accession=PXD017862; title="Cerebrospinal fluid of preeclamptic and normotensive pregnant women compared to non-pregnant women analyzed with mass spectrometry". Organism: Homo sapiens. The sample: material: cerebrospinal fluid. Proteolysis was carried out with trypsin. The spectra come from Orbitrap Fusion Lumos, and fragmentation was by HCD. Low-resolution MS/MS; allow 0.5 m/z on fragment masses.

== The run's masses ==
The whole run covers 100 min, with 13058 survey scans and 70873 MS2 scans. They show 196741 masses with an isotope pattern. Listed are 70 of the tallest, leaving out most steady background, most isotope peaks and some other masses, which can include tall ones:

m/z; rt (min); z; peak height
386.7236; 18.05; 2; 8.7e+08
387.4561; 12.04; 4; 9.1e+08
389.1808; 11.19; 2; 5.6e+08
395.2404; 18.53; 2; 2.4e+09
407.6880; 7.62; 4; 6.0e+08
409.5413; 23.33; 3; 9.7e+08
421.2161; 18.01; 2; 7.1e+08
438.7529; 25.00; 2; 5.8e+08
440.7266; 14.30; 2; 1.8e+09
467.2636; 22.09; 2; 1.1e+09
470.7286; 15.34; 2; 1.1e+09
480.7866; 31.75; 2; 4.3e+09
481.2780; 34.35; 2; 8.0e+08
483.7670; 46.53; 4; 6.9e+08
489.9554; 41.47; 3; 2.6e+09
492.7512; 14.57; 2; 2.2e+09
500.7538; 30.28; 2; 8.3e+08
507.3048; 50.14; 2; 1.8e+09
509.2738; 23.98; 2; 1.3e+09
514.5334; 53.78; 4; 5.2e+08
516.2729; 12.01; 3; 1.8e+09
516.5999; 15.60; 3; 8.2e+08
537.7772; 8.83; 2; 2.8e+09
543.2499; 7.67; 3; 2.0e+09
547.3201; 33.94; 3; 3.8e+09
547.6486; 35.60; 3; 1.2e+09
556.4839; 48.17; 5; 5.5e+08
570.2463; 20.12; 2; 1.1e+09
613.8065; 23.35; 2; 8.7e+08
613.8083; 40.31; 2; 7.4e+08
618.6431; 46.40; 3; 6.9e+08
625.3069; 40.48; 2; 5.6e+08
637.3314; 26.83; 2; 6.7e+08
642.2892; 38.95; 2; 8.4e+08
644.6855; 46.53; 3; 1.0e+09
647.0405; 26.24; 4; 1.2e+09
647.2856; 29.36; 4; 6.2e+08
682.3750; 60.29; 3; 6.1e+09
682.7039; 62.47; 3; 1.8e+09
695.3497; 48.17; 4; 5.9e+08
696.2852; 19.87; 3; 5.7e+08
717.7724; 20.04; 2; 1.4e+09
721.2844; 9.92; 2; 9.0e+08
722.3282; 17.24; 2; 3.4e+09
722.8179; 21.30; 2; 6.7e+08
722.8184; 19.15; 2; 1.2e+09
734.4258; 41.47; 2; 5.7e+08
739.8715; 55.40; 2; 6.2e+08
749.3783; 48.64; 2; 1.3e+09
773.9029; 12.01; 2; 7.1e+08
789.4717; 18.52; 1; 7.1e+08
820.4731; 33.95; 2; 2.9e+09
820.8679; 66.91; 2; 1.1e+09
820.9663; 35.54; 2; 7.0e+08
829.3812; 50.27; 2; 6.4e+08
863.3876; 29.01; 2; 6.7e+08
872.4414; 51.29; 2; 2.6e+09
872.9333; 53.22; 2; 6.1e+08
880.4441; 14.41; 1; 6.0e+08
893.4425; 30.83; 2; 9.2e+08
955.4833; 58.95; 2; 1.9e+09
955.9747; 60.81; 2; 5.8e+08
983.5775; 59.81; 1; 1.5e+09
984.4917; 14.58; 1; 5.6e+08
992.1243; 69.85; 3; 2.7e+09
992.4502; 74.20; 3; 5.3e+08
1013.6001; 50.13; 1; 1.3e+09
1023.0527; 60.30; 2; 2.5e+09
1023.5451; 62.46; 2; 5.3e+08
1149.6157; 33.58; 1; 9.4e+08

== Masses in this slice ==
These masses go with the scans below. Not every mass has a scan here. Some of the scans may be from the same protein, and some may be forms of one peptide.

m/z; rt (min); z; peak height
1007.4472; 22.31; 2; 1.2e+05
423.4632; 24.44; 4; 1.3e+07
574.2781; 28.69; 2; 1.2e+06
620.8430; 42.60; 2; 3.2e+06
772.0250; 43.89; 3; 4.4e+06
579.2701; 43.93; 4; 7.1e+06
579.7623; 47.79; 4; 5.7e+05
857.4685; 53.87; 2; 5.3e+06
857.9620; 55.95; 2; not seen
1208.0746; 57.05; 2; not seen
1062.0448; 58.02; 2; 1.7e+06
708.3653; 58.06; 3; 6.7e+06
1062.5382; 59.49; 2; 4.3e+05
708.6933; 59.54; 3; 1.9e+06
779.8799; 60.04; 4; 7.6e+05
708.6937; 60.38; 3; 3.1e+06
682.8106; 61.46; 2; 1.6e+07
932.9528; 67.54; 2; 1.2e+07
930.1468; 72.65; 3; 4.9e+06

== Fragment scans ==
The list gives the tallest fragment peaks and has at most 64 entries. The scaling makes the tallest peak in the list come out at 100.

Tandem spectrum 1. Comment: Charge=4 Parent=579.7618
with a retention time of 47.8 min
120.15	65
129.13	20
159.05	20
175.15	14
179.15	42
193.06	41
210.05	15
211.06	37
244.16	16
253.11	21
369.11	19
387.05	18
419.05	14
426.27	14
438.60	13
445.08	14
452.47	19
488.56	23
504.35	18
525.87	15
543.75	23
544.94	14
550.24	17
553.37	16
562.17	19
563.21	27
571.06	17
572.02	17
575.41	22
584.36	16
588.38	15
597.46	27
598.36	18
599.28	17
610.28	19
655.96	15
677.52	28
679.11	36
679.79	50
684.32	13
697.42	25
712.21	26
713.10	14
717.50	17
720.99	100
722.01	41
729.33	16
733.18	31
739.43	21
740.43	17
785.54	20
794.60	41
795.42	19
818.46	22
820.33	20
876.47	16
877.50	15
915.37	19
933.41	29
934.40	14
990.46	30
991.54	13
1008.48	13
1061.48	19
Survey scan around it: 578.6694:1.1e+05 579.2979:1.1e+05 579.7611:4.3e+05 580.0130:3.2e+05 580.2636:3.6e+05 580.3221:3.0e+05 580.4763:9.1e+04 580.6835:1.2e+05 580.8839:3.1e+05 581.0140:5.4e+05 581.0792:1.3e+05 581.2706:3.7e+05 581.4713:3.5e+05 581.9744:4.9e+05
Call: WQ(+0.98)Q(+0.98)GNIFSC(+57.02)SVMHEALHNR (confidence 65%) / WQ(+0.98)QGN(+0.98)IFSC(+57.02)SVMHEALHNR (confidence 20%) / WQQ(+0.98)GN(+0.98)IFSC(+57.02)SVMHEALHNR (confidence 15%)
Peak assignments, assuming the first:
ion	m/z
imm. F	120.15
imm. W	159.05
y1	175.15
y3	426.27
b3	445.08
y8^2+	504.35
prec-18^4+	575.41
y10^2+	597.46
y5	610.28
y11^2+	677.52
y12^2+ or b12^2+	720.99
b6	729.33
y6	739.43
y13^2+	794.60
y7 or b7	876.47
y8-17	990.46
y8-17 isotope	991.54

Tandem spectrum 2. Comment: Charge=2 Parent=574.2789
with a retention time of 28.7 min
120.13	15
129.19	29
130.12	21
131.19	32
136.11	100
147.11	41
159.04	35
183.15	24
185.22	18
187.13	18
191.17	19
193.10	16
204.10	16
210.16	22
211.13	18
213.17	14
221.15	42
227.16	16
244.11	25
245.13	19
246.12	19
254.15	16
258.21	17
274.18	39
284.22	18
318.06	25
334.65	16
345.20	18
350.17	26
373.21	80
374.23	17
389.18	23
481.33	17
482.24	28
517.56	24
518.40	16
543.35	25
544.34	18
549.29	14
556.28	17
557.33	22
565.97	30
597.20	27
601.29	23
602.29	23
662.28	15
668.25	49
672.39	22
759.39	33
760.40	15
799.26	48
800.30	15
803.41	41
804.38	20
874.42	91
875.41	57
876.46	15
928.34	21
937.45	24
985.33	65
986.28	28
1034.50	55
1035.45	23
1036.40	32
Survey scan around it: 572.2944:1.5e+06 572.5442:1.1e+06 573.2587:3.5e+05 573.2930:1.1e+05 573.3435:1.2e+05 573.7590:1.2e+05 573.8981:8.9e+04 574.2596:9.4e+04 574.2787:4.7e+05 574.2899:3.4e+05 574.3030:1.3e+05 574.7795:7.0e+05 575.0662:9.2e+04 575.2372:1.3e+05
Call: IC(+57.02)AMEGLPQ(+0.98)K (confidence 98%)
Peak assignments:
ion	m/z
y1	147.11
y2-18	258.21
b2	274.18
b3	345.20
y3	373.21
y3 isotope	374.23
y5	543.35
b6	662.28
y6	672.39
y7	803.41
y7 isotope	804.38
y8	874.42
y8 isotope	875.41
y9	1034.50
y9 isotope	1035.45

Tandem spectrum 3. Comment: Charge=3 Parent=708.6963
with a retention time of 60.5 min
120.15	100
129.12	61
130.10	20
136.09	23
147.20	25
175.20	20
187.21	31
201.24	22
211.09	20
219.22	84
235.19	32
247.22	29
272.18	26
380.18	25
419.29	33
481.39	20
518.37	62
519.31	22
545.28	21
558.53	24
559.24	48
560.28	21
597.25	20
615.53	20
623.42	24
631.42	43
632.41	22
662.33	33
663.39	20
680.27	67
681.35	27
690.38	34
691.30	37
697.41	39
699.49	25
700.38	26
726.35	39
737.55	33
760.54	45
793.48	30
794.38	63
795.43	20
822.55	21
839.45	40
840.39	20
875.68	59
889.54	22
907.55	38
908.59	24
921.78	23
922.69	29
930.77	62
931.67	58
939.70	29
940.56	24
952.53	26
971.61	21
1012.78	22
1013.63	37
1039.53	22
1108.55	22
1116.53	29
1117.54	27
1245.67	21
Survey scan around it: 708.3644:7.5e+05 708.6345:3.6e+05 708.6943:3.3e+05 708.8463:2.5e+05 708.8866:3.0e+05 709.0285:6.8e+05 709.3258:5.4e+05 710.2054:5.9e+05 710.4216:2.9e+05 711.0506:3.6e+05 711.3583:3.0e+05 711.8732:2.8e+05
Call: VFQYIDLHQDEFVQ(+0.98)TLK (confidence 55%) / VFQYIDLHQ(+0.98)DEFVQTLK (confidence 40%)
Peak assignments, assuming the first:
ion	m/z
imm. F	120.15
y1-18	129.12
imm. Y	136.09
y1	147.20
a2	219.22
b2	247.22
y10^2+ or a5	623.42
y11^2+	680.27
y12^2+	737.55
y13^2+	794.38
y14^2+	875.68
y15^2+	939.70
y9	1108.55
y10	1245.67

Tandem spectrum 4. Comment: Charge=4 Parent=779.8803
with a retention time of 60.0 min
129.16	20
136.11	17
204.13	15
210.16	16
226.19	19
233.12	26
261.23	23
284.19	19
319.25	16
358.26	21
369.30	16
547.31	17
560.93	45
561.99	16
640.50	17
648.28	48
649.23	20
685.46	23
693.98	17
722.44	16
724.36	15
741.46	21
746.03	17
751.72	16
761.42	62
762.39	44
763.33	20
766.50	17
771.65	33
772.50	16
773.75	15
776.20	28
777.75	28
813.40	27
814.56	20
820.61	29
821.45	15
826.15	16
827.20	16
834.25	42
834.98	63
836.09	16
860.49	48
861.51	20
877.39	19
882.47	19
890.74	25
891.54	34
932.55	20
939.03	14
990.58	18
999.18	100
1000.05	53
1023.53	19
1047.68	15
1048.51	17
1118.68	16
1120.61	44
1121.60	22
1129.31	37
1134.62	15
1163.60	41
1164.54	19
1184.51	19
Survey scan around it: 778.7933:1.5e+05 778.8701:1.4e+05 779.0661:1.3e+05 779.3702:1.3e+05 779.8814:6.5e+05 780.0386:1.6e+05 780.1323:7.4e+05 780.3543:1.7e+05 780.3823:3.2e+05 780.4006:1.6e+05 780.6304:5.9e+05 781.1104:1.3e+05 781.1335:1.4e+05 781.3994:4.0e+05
Call: YGHLDVQPADRGDGWLTDPYVLTEVDGK (confidence 99%)
Peak assignments:
ion	m/z
y1-18	129.16
imm. Y	136.11
y2	204.13
y3	319.25
b3	358.26
y5	547.31
y10^2+	560.93
y6	648.28
y6 isotope	649.23
b6	685.46
b14^2+	741.46
y7	761.42
b7	813.40
b15^2+	834.25
y8	860.49
y8 isotope	861.51
b18^2+	999.18
y9	1023.53
b19^2+	1047.68
y10	1120.61
y10 isotope	1121.60
b20^2+	1129.31

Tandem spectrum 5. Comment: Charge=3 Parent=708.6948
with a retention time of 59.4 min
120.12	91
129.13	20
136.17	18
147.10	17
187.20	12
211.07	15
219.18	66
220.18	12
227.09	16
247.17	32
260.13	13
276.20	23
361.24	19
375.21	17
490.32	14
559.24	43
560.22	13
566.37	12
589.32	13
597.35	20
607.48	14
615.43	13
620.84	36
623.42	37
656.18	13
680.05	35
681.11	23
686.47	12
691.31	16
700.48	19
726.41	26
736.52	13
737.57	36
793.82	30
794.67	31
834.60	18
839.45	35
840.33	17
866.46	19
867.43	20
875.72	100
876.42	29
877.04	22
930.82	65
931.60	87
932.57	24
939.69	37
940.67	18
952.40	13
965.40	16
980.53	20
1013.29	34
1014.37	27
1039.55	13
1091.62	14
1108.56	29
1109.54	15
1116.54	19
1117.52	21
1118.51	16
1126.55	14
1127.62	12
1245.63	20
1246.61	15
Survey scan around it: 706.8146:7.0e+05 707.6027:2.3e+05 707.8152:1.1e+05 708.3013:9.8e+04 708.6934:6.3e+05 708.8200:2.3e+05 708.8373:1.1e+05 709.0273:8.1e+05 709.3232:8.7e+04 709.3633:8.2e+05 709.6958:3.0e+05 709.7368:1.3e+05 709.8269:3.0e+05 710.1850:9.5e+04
Call: VFQYIDLHQDEFVQ(+0.98)TLK (confidence 99%)
Peak assignments:
ion	m/z
imm. F	120.12
y1-18	129.13
imm. Y	136.17
y1	147.10
a2	219.18
b2	247.17
y2	260.13
y3	361.24
b3	375.21
y4	490.32
y5	589.32
y10^2+	623.42
y11^2+	680.05
y6	736.52
y12^2+	737.57
y13^2+	793.82
y14^2+	875.72
y15^2+	939.69
y8	980.53
y16^2+	1013.29
y9	1108.56
y9 isotope	1109.54
b9-18	1126.55
b9-18 isotope	1127.62
y10	1245.63
y10 isotope	1246.61

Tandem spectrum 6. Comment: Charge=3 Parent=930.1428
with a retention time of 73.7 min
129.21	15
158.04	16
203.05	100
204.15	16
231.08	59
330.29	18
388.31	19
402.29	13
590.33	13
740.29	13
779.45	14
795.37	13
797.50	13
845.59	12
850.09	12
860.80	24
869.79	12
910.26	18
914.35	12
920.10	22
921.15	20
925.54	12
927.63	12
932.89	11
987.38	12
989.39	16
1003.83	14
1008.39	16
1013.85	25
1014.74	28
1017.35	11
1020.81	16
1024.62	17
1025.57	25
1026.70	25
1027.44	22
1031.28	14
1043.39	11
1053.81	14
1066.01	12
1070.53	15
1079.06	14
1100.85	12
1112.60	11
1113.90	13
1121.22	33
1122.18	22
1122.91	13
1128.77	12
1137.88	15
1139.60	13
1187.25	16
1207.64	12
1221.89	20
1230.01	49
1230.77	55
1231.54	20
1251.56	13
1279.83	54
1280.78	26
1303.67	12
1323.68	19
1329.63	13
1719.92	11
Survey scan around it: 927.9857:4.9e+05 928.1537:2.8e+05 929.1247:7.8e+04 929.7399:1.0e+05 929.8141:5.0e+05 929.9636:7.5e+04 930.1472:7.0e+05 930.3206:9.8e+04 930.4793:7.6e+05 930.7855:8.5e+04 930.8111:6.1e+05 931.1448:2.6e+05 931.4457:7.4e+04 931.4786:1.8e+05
Call: MVVSMTLGLHPWIANIDDTQ(+0.98)YLAAK (confidence 95%)
Peak assignments:
ion	m/z
y1-18	129.21
a2	203.05
b2	231.08
b3	330.29
y4	402.29
y7	795.37
y15^2+	860.80
y8	910.26
y16-18^2+	920.10
y9-17	1008.39
y18^2+	1013.85
y9	1025.57
y19^2+	1070.53
y20^2+	1121.22
y22^2+	1230.01
y23^2+	1279.83
y12	1323.68
y24^2+	1329.63
y15	1719.92

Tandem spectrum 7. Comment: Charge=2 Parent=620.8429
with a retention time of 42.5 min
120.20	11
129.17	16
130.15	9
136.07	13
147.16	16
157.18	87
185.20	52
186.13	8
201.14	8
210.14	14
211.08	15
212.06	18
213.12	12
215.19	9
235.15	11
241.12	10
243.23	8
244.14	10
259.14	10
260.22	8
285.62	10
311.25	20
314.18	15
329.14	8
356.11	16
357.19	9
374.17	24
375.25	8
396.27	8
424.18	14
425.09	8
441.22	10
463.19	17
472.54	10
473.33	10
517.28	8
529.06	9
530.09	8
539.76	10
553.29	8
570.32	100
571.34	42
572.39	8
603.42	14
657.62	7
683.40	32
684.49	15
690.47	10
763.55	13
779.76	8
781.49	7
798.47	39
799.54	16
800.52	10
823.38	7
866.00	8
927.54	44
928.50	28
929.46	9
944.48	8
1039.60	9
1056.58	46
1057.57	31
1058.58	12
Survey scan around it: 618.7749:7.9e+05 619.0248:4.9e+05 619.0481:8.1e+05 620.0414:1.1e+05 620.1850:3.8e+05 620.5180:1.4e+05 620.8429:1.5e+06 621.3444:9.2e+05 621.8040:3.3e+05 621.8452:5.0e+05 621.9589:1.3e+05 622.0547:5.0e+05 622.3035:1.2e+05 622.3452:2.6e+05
Call: ALEQ(+0.98)DLPVNIK (confidence 95%)
Peak assignments:
ion	m/z
y1-18	129.17
y1	147.16
a2	157.18
b2	185.20
y2-17	243.23
y2	260.22
y5^2+	285.62
b3	314.18
y3	374.17
y3 isotope	375.25
y4	473.33
y9^2+	529.06
y5-17	553.29
y5	570.32
y5 isotope	571.34
y6	683.40
y6 isotope	684.49
y7-17	781.49
y7	798.47
y7 isotope	799.54
y8	927.54
y8 isotope	928.50
y9	1056.58
y9 isotope	1057.57

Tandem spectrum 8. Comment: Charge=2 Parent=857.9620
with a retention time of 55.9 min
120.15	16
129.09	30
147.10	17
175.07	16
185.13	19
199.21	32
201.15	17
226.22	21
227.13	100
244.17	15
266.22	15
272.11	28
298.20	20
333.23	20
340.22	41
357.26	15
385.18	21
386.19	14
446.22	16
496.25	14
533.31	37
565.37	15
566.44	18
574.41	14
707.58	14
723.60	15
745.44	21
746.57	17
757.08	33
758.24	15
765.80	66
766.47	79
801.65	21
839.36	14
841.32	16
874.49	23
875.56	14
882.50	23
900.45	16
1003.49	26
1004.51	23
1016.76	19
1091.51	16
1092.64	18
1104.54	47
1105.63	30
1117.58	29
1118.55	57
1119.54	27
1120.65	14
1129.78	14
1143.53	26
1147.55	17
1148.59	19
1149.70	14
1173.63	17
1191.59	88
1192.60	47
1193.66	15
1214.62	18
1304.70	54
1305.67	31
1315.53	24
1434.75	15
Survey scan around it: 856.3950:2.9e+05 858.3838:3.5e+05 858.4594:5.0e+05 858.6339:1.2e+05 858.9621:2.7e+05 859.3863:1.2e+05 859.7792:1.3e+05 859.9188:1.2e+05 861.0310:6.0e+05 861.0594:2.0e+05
Call: IAPQ(+0.98)LSTEELVSLGEK (confidence 85%) / IAPQLSTEELVSLGEK picked at isotope +1 (confidence 5%)
Peak assignments, assuming the first:
ion	m/z
y1-18	129.09
y1	147.10
b2	185.13
y3	333.23
y4	446.22
a5	496.25
y5	533.31
y7	745.44
y14-18^2+	757.08
y14^2+	765.80
y15^2+	801.65
b8	841.32
y8	874.49
y8 isotope	875.56
y9	1003.49
y10	1104.54
y10 isotope	1105.63
y11-18	1173.63
y11	1191.59
y11 isotope	1192.60
y12	1304.70
y12 isotope	1305.67

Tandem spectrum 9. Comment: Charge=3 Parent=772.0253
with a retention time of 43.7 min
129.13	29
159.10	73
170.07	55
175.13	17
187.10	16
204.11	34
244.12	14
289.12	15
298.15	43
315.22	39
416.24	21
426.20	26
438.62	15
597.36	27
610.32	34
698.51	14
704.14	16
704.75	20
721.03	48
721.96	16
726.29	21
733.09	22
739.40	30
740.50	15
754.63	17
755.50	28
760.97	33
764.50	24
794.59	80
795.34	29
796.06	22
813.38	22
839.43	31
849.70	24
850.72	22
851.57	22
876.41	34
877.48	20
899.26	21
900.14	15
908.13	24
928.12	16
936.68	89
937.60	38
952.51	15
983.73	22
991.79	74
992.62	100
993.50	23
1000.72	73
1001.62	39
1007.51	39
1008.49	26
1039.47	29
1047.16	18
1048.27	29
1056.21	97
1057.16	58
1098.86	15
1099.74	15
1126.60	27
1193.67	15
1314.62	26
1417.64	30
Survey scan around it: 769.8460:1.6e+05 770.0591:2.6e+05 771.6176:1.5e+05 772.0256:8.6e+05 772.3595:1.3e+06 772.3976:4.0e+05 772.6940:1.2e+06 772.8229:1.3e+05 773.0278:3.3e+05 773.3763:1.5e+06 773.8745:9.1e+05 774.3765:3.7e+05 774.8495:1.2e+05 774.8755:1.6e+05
Call: WQQGNIFSC(+57.02)SVMHEALHNR (confidence 99%)
Peak assignments:
ion	m/z
imm. W	159.10
y1	175.13
y2	289.12
b2-17	298.15
b2	315.22
y3	426.20
y10^2+	597.36
y5	610.32
y12^2+	721.03
y6	739.40
y6 isotope	740.50
y13^2+	794.59
y7	876.41
y7 isotope	877.48
y15^2+	908.13
y16^2+	936.68
y17^2+	1000.72
y8	1007.51
y8 isotope	1008.49
y10	1193.67

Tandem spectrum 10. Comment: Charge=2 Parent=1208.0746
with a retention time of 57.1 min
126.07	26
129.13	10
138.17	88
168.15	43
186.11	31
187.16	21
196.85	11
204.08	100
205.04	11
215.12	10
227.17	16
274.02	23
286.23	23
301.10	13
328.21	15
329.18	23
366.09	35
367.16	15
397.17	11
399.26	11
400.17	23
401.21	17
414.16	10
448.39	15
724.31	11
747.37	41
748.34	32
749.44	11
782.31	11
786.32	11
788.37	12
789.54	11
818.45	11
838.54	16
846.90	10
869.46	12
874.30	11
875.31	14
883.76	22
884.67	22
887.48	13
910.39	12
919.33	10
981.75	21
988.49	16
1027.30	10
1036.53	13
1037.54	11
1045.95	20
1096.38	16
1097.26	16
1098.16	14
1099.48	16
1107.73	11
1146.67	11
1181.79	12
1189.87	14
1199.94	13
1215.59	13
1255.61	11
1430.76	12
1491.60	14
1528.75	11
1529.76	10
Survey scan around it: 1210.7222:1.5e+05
Call: none found

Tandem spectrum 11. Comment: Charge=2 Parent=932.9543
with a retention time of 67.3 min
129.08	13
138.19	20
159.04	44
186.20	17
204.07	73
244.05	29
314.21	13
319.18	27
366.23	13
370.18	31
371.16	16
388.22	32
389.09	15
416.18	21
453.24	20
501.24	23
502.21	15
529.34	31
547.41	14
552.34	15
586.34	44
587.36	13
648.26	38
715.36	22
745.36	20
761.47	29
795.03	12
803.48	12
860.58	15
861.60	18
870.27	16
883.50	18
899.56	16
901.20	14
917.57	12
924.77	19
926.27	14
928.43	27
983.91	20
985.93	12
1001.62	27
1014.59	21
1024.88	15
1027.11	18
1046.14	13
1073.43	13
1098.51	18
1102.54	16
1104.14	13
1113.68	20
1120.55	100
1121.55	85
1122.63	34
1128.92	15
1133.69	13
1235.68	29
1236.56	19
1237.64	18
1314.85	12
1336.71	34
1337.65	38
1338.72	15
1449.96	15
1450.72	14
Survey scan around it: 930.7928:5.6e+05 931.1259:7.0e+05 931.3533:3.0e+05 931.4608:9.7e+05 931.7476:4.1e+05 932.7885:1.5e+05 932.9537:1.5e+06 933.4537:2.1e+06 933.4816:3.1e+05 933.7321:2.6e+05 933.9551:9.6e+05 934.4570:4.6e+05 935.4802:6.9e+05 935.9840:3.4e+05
Relative to scan 4, the neutral mass is about 1251.60 Da lighter. Recurring here: scan 4's y2, y3, y5, y6, y7, y8 and y10.
Call: GDGWLTDPYVLTEVDGK (confidence 99%)
Peak assignments:
ion	m/z
y1-18	129.08
imm. W	159.04
y2-18	186.20
y2	204.07
y3	319.18
a4	388.22
b4	416.18
a5	501.24
b5	529.34
y5	547.41
y6	648.26
b7	745.36
y7	761.47
y8	860.58
y10	1120.55
y10 isotope	1121.55
y11	1235.68
y11 isotope	1236.56
y12	1336.71

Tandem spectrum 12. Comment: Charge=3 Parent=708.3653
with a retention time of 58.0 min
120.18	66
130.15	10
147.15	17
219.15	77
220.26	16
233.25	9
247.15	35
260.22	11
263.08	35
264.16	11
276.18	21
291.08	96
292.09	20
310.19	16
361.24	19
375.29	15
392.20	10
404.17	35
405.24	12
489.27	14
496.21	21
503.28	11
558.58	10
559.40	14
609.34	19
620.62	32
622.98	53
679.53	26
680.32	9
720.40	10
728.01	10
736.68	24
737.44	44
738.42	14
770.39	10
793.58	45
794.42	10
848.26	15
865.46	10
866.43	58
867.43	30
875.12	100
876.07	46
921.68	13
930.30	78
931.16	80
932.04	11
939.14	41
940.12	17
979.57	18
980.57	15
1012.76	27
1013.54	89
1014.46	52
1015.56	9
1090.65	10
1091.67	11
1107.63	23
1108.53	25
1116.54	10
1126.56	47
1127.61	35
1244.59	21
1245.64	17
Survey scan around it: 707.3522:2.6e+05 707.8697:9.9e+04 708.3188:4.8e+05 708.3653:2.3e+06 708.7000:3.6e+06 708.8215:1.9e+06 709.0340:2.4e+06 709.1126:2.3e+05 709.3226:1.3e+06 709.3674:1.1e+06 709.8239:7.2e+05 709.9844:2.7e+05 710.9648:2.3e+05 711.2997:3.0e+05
Against scan 5, the neutral mass is about 0.99 Da lighter. Shared peaks include that scan's b2, b3, y1, y2, y3, y10^2+ and y13^2+.
Call: VFQYIDLHQDEFVQTLK (confidence 99%)
Peak assignments:
ion	m/z
imm. F	120.18
y1-17	130.15
y1	147.15
a2	219.15
b2	247.15
y2	260.22
y3	361.24
b3	375.29
y4	489.27
y10^2+	622.98
y11^2+	679.53
y12-18^2+	728.01
y12^2+	736.68
y13^2+	793.58
y14^2+	875.12
y15^2+	939.14
y8	979.57
y16^2+	1012.76
y9	1107.63
y10	1244.59
y10 isotope	1245.64

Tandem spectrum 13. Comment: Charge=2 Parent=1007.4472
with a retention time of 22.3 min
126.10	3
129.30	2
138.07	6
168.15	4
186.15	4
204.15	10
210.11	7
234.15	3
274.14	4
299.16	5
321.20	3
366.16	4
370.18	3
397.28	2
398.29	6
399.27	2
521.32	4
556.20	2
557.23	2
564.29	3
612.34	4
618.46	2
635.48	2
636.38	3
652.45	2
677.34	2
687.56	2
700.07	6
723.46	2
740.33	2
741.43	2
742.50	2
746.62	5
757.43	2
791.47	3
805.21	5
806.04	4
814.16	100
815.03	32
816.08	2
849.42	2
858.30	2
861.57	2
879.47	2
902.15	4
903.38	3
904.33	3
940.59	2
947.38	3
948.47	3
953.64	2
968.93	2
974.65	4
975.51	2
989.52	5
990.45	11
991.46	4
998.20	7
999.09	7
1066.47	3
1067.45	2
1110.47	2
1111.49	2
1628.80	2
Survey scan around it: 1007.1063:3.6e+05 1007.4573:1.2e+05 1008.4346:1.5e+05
Call: none found

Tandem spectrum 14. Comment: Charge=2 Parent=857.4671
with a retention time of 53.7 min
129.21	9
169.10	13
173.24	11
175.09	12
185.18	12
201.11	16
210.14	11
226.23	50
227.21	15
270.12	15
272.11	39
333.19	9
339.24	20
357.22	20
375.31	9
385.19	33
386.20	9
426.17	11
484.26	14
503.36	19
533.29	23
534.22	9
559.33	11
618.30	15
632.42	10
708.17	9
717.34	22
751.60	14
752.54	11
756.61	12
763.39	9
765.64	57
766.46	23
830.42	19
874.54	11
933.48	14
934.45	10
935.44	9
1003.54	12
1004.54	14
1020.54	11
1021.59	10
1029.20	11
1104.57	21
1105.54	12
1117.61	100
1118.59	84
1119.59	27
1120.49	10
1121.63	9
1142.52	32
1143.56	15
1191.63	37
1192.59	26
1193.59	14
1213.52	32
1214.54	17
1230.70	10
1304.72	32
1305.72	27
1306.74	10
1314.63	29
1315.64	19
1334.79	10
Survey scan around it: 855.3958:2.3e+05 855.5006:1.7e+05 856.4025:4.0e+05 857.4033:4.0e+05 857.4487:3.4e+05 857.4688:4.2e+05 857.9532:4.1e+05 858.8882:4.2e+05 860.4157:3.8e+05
Compared with scan 8, this peptide measures about 0.99 Da lighter. Recurring here: that scan's y3, y5, y8, y9, y10, y11, y12 and y14^2+.
Call: IAPQLSTEELVSLGEK (confidence 99%)
Peak assignments:
ion	m/z
y1-18	129.21
b2	185.18
y3	333.19
y5	533.29
y5 isotope	534.22
y6	632.42
y14^2+	765.64
y8	874.54
y9	1003.54
y10	1104.57
y10 isotope	1105.54
y11	1191.63
y11 isotope	1192.59
y12	1304.72
y12 isotope	1305.72

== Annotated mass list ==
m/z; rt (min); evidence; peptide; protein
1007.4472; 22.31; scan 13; no label; -
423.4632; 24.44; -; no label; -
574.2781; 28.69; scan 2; IC(+57.02)AMEGLPQ(+0.98)K; AFM
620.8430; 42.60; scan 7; ALEQ(+0.98)DLPVNIK; CNDP1
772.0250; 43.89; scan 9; WQQGNIFSC(+57.02)SVMHEALHNR; IGHG3
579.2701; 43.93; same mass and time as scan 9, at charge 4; WQQGNIFSC(+57.02)SVMHEALHNR; IGHG3
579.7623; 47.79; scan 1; WQ(+0.98)Q(+0.98)GNIFSC(+57.02)SVMHEALHNR (site uncertain); IGHG3
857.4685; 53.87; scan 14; IAPQLSTEELVSLGEK; AFM
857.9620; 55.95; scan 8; IAPQ(+0.98)LSTEELVSLGEK; AFM
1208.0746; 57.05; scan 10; no label; -
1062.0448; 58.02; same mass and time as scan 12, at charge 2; VFQYIDLHQDEFVQTLK; CNDP1
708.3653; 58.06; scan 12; VFQYIDLHQDEFVQTLK; CNDP1
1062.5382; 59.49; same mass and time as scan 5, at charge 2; VFQYIDLHQDEFVQ(+0.98)TLK; CNDP1
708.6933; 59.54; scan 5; VFQYIDLHQDEFVQ(+0.98)TLK; CNDP1
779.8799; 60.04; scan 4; YGHLDVQPADRGDGWLTDPYVLTEVDGK; CNDP1
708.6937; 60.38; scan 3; VFQYIDLHQDEFVQ(+0.98)TLK (site uncertain); CNDP1
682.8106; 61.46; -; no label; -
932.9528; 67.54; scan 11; GDGWLTDPYVLTEVDGK; CNDP1
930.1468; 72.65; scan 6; MVVSMTLGLHPWIANIDDTQ(+0.98)YLAAK; CNDP1

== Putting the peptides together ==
- Scans 2, 8 and 14: 2 peptides of Afamin (AFM, P43652). These scans cover residues 98-107 and 438-453 of its 599 residues.
- Scans 3, 4, 5, 6, 7, 11 and 12: 5 peptides of Beta-Ala-His dipeptidase (CNDP1, Q96KN2). These scans cover residues 38-54, 130-157, 182-192 and 407-431 of its 507 residues.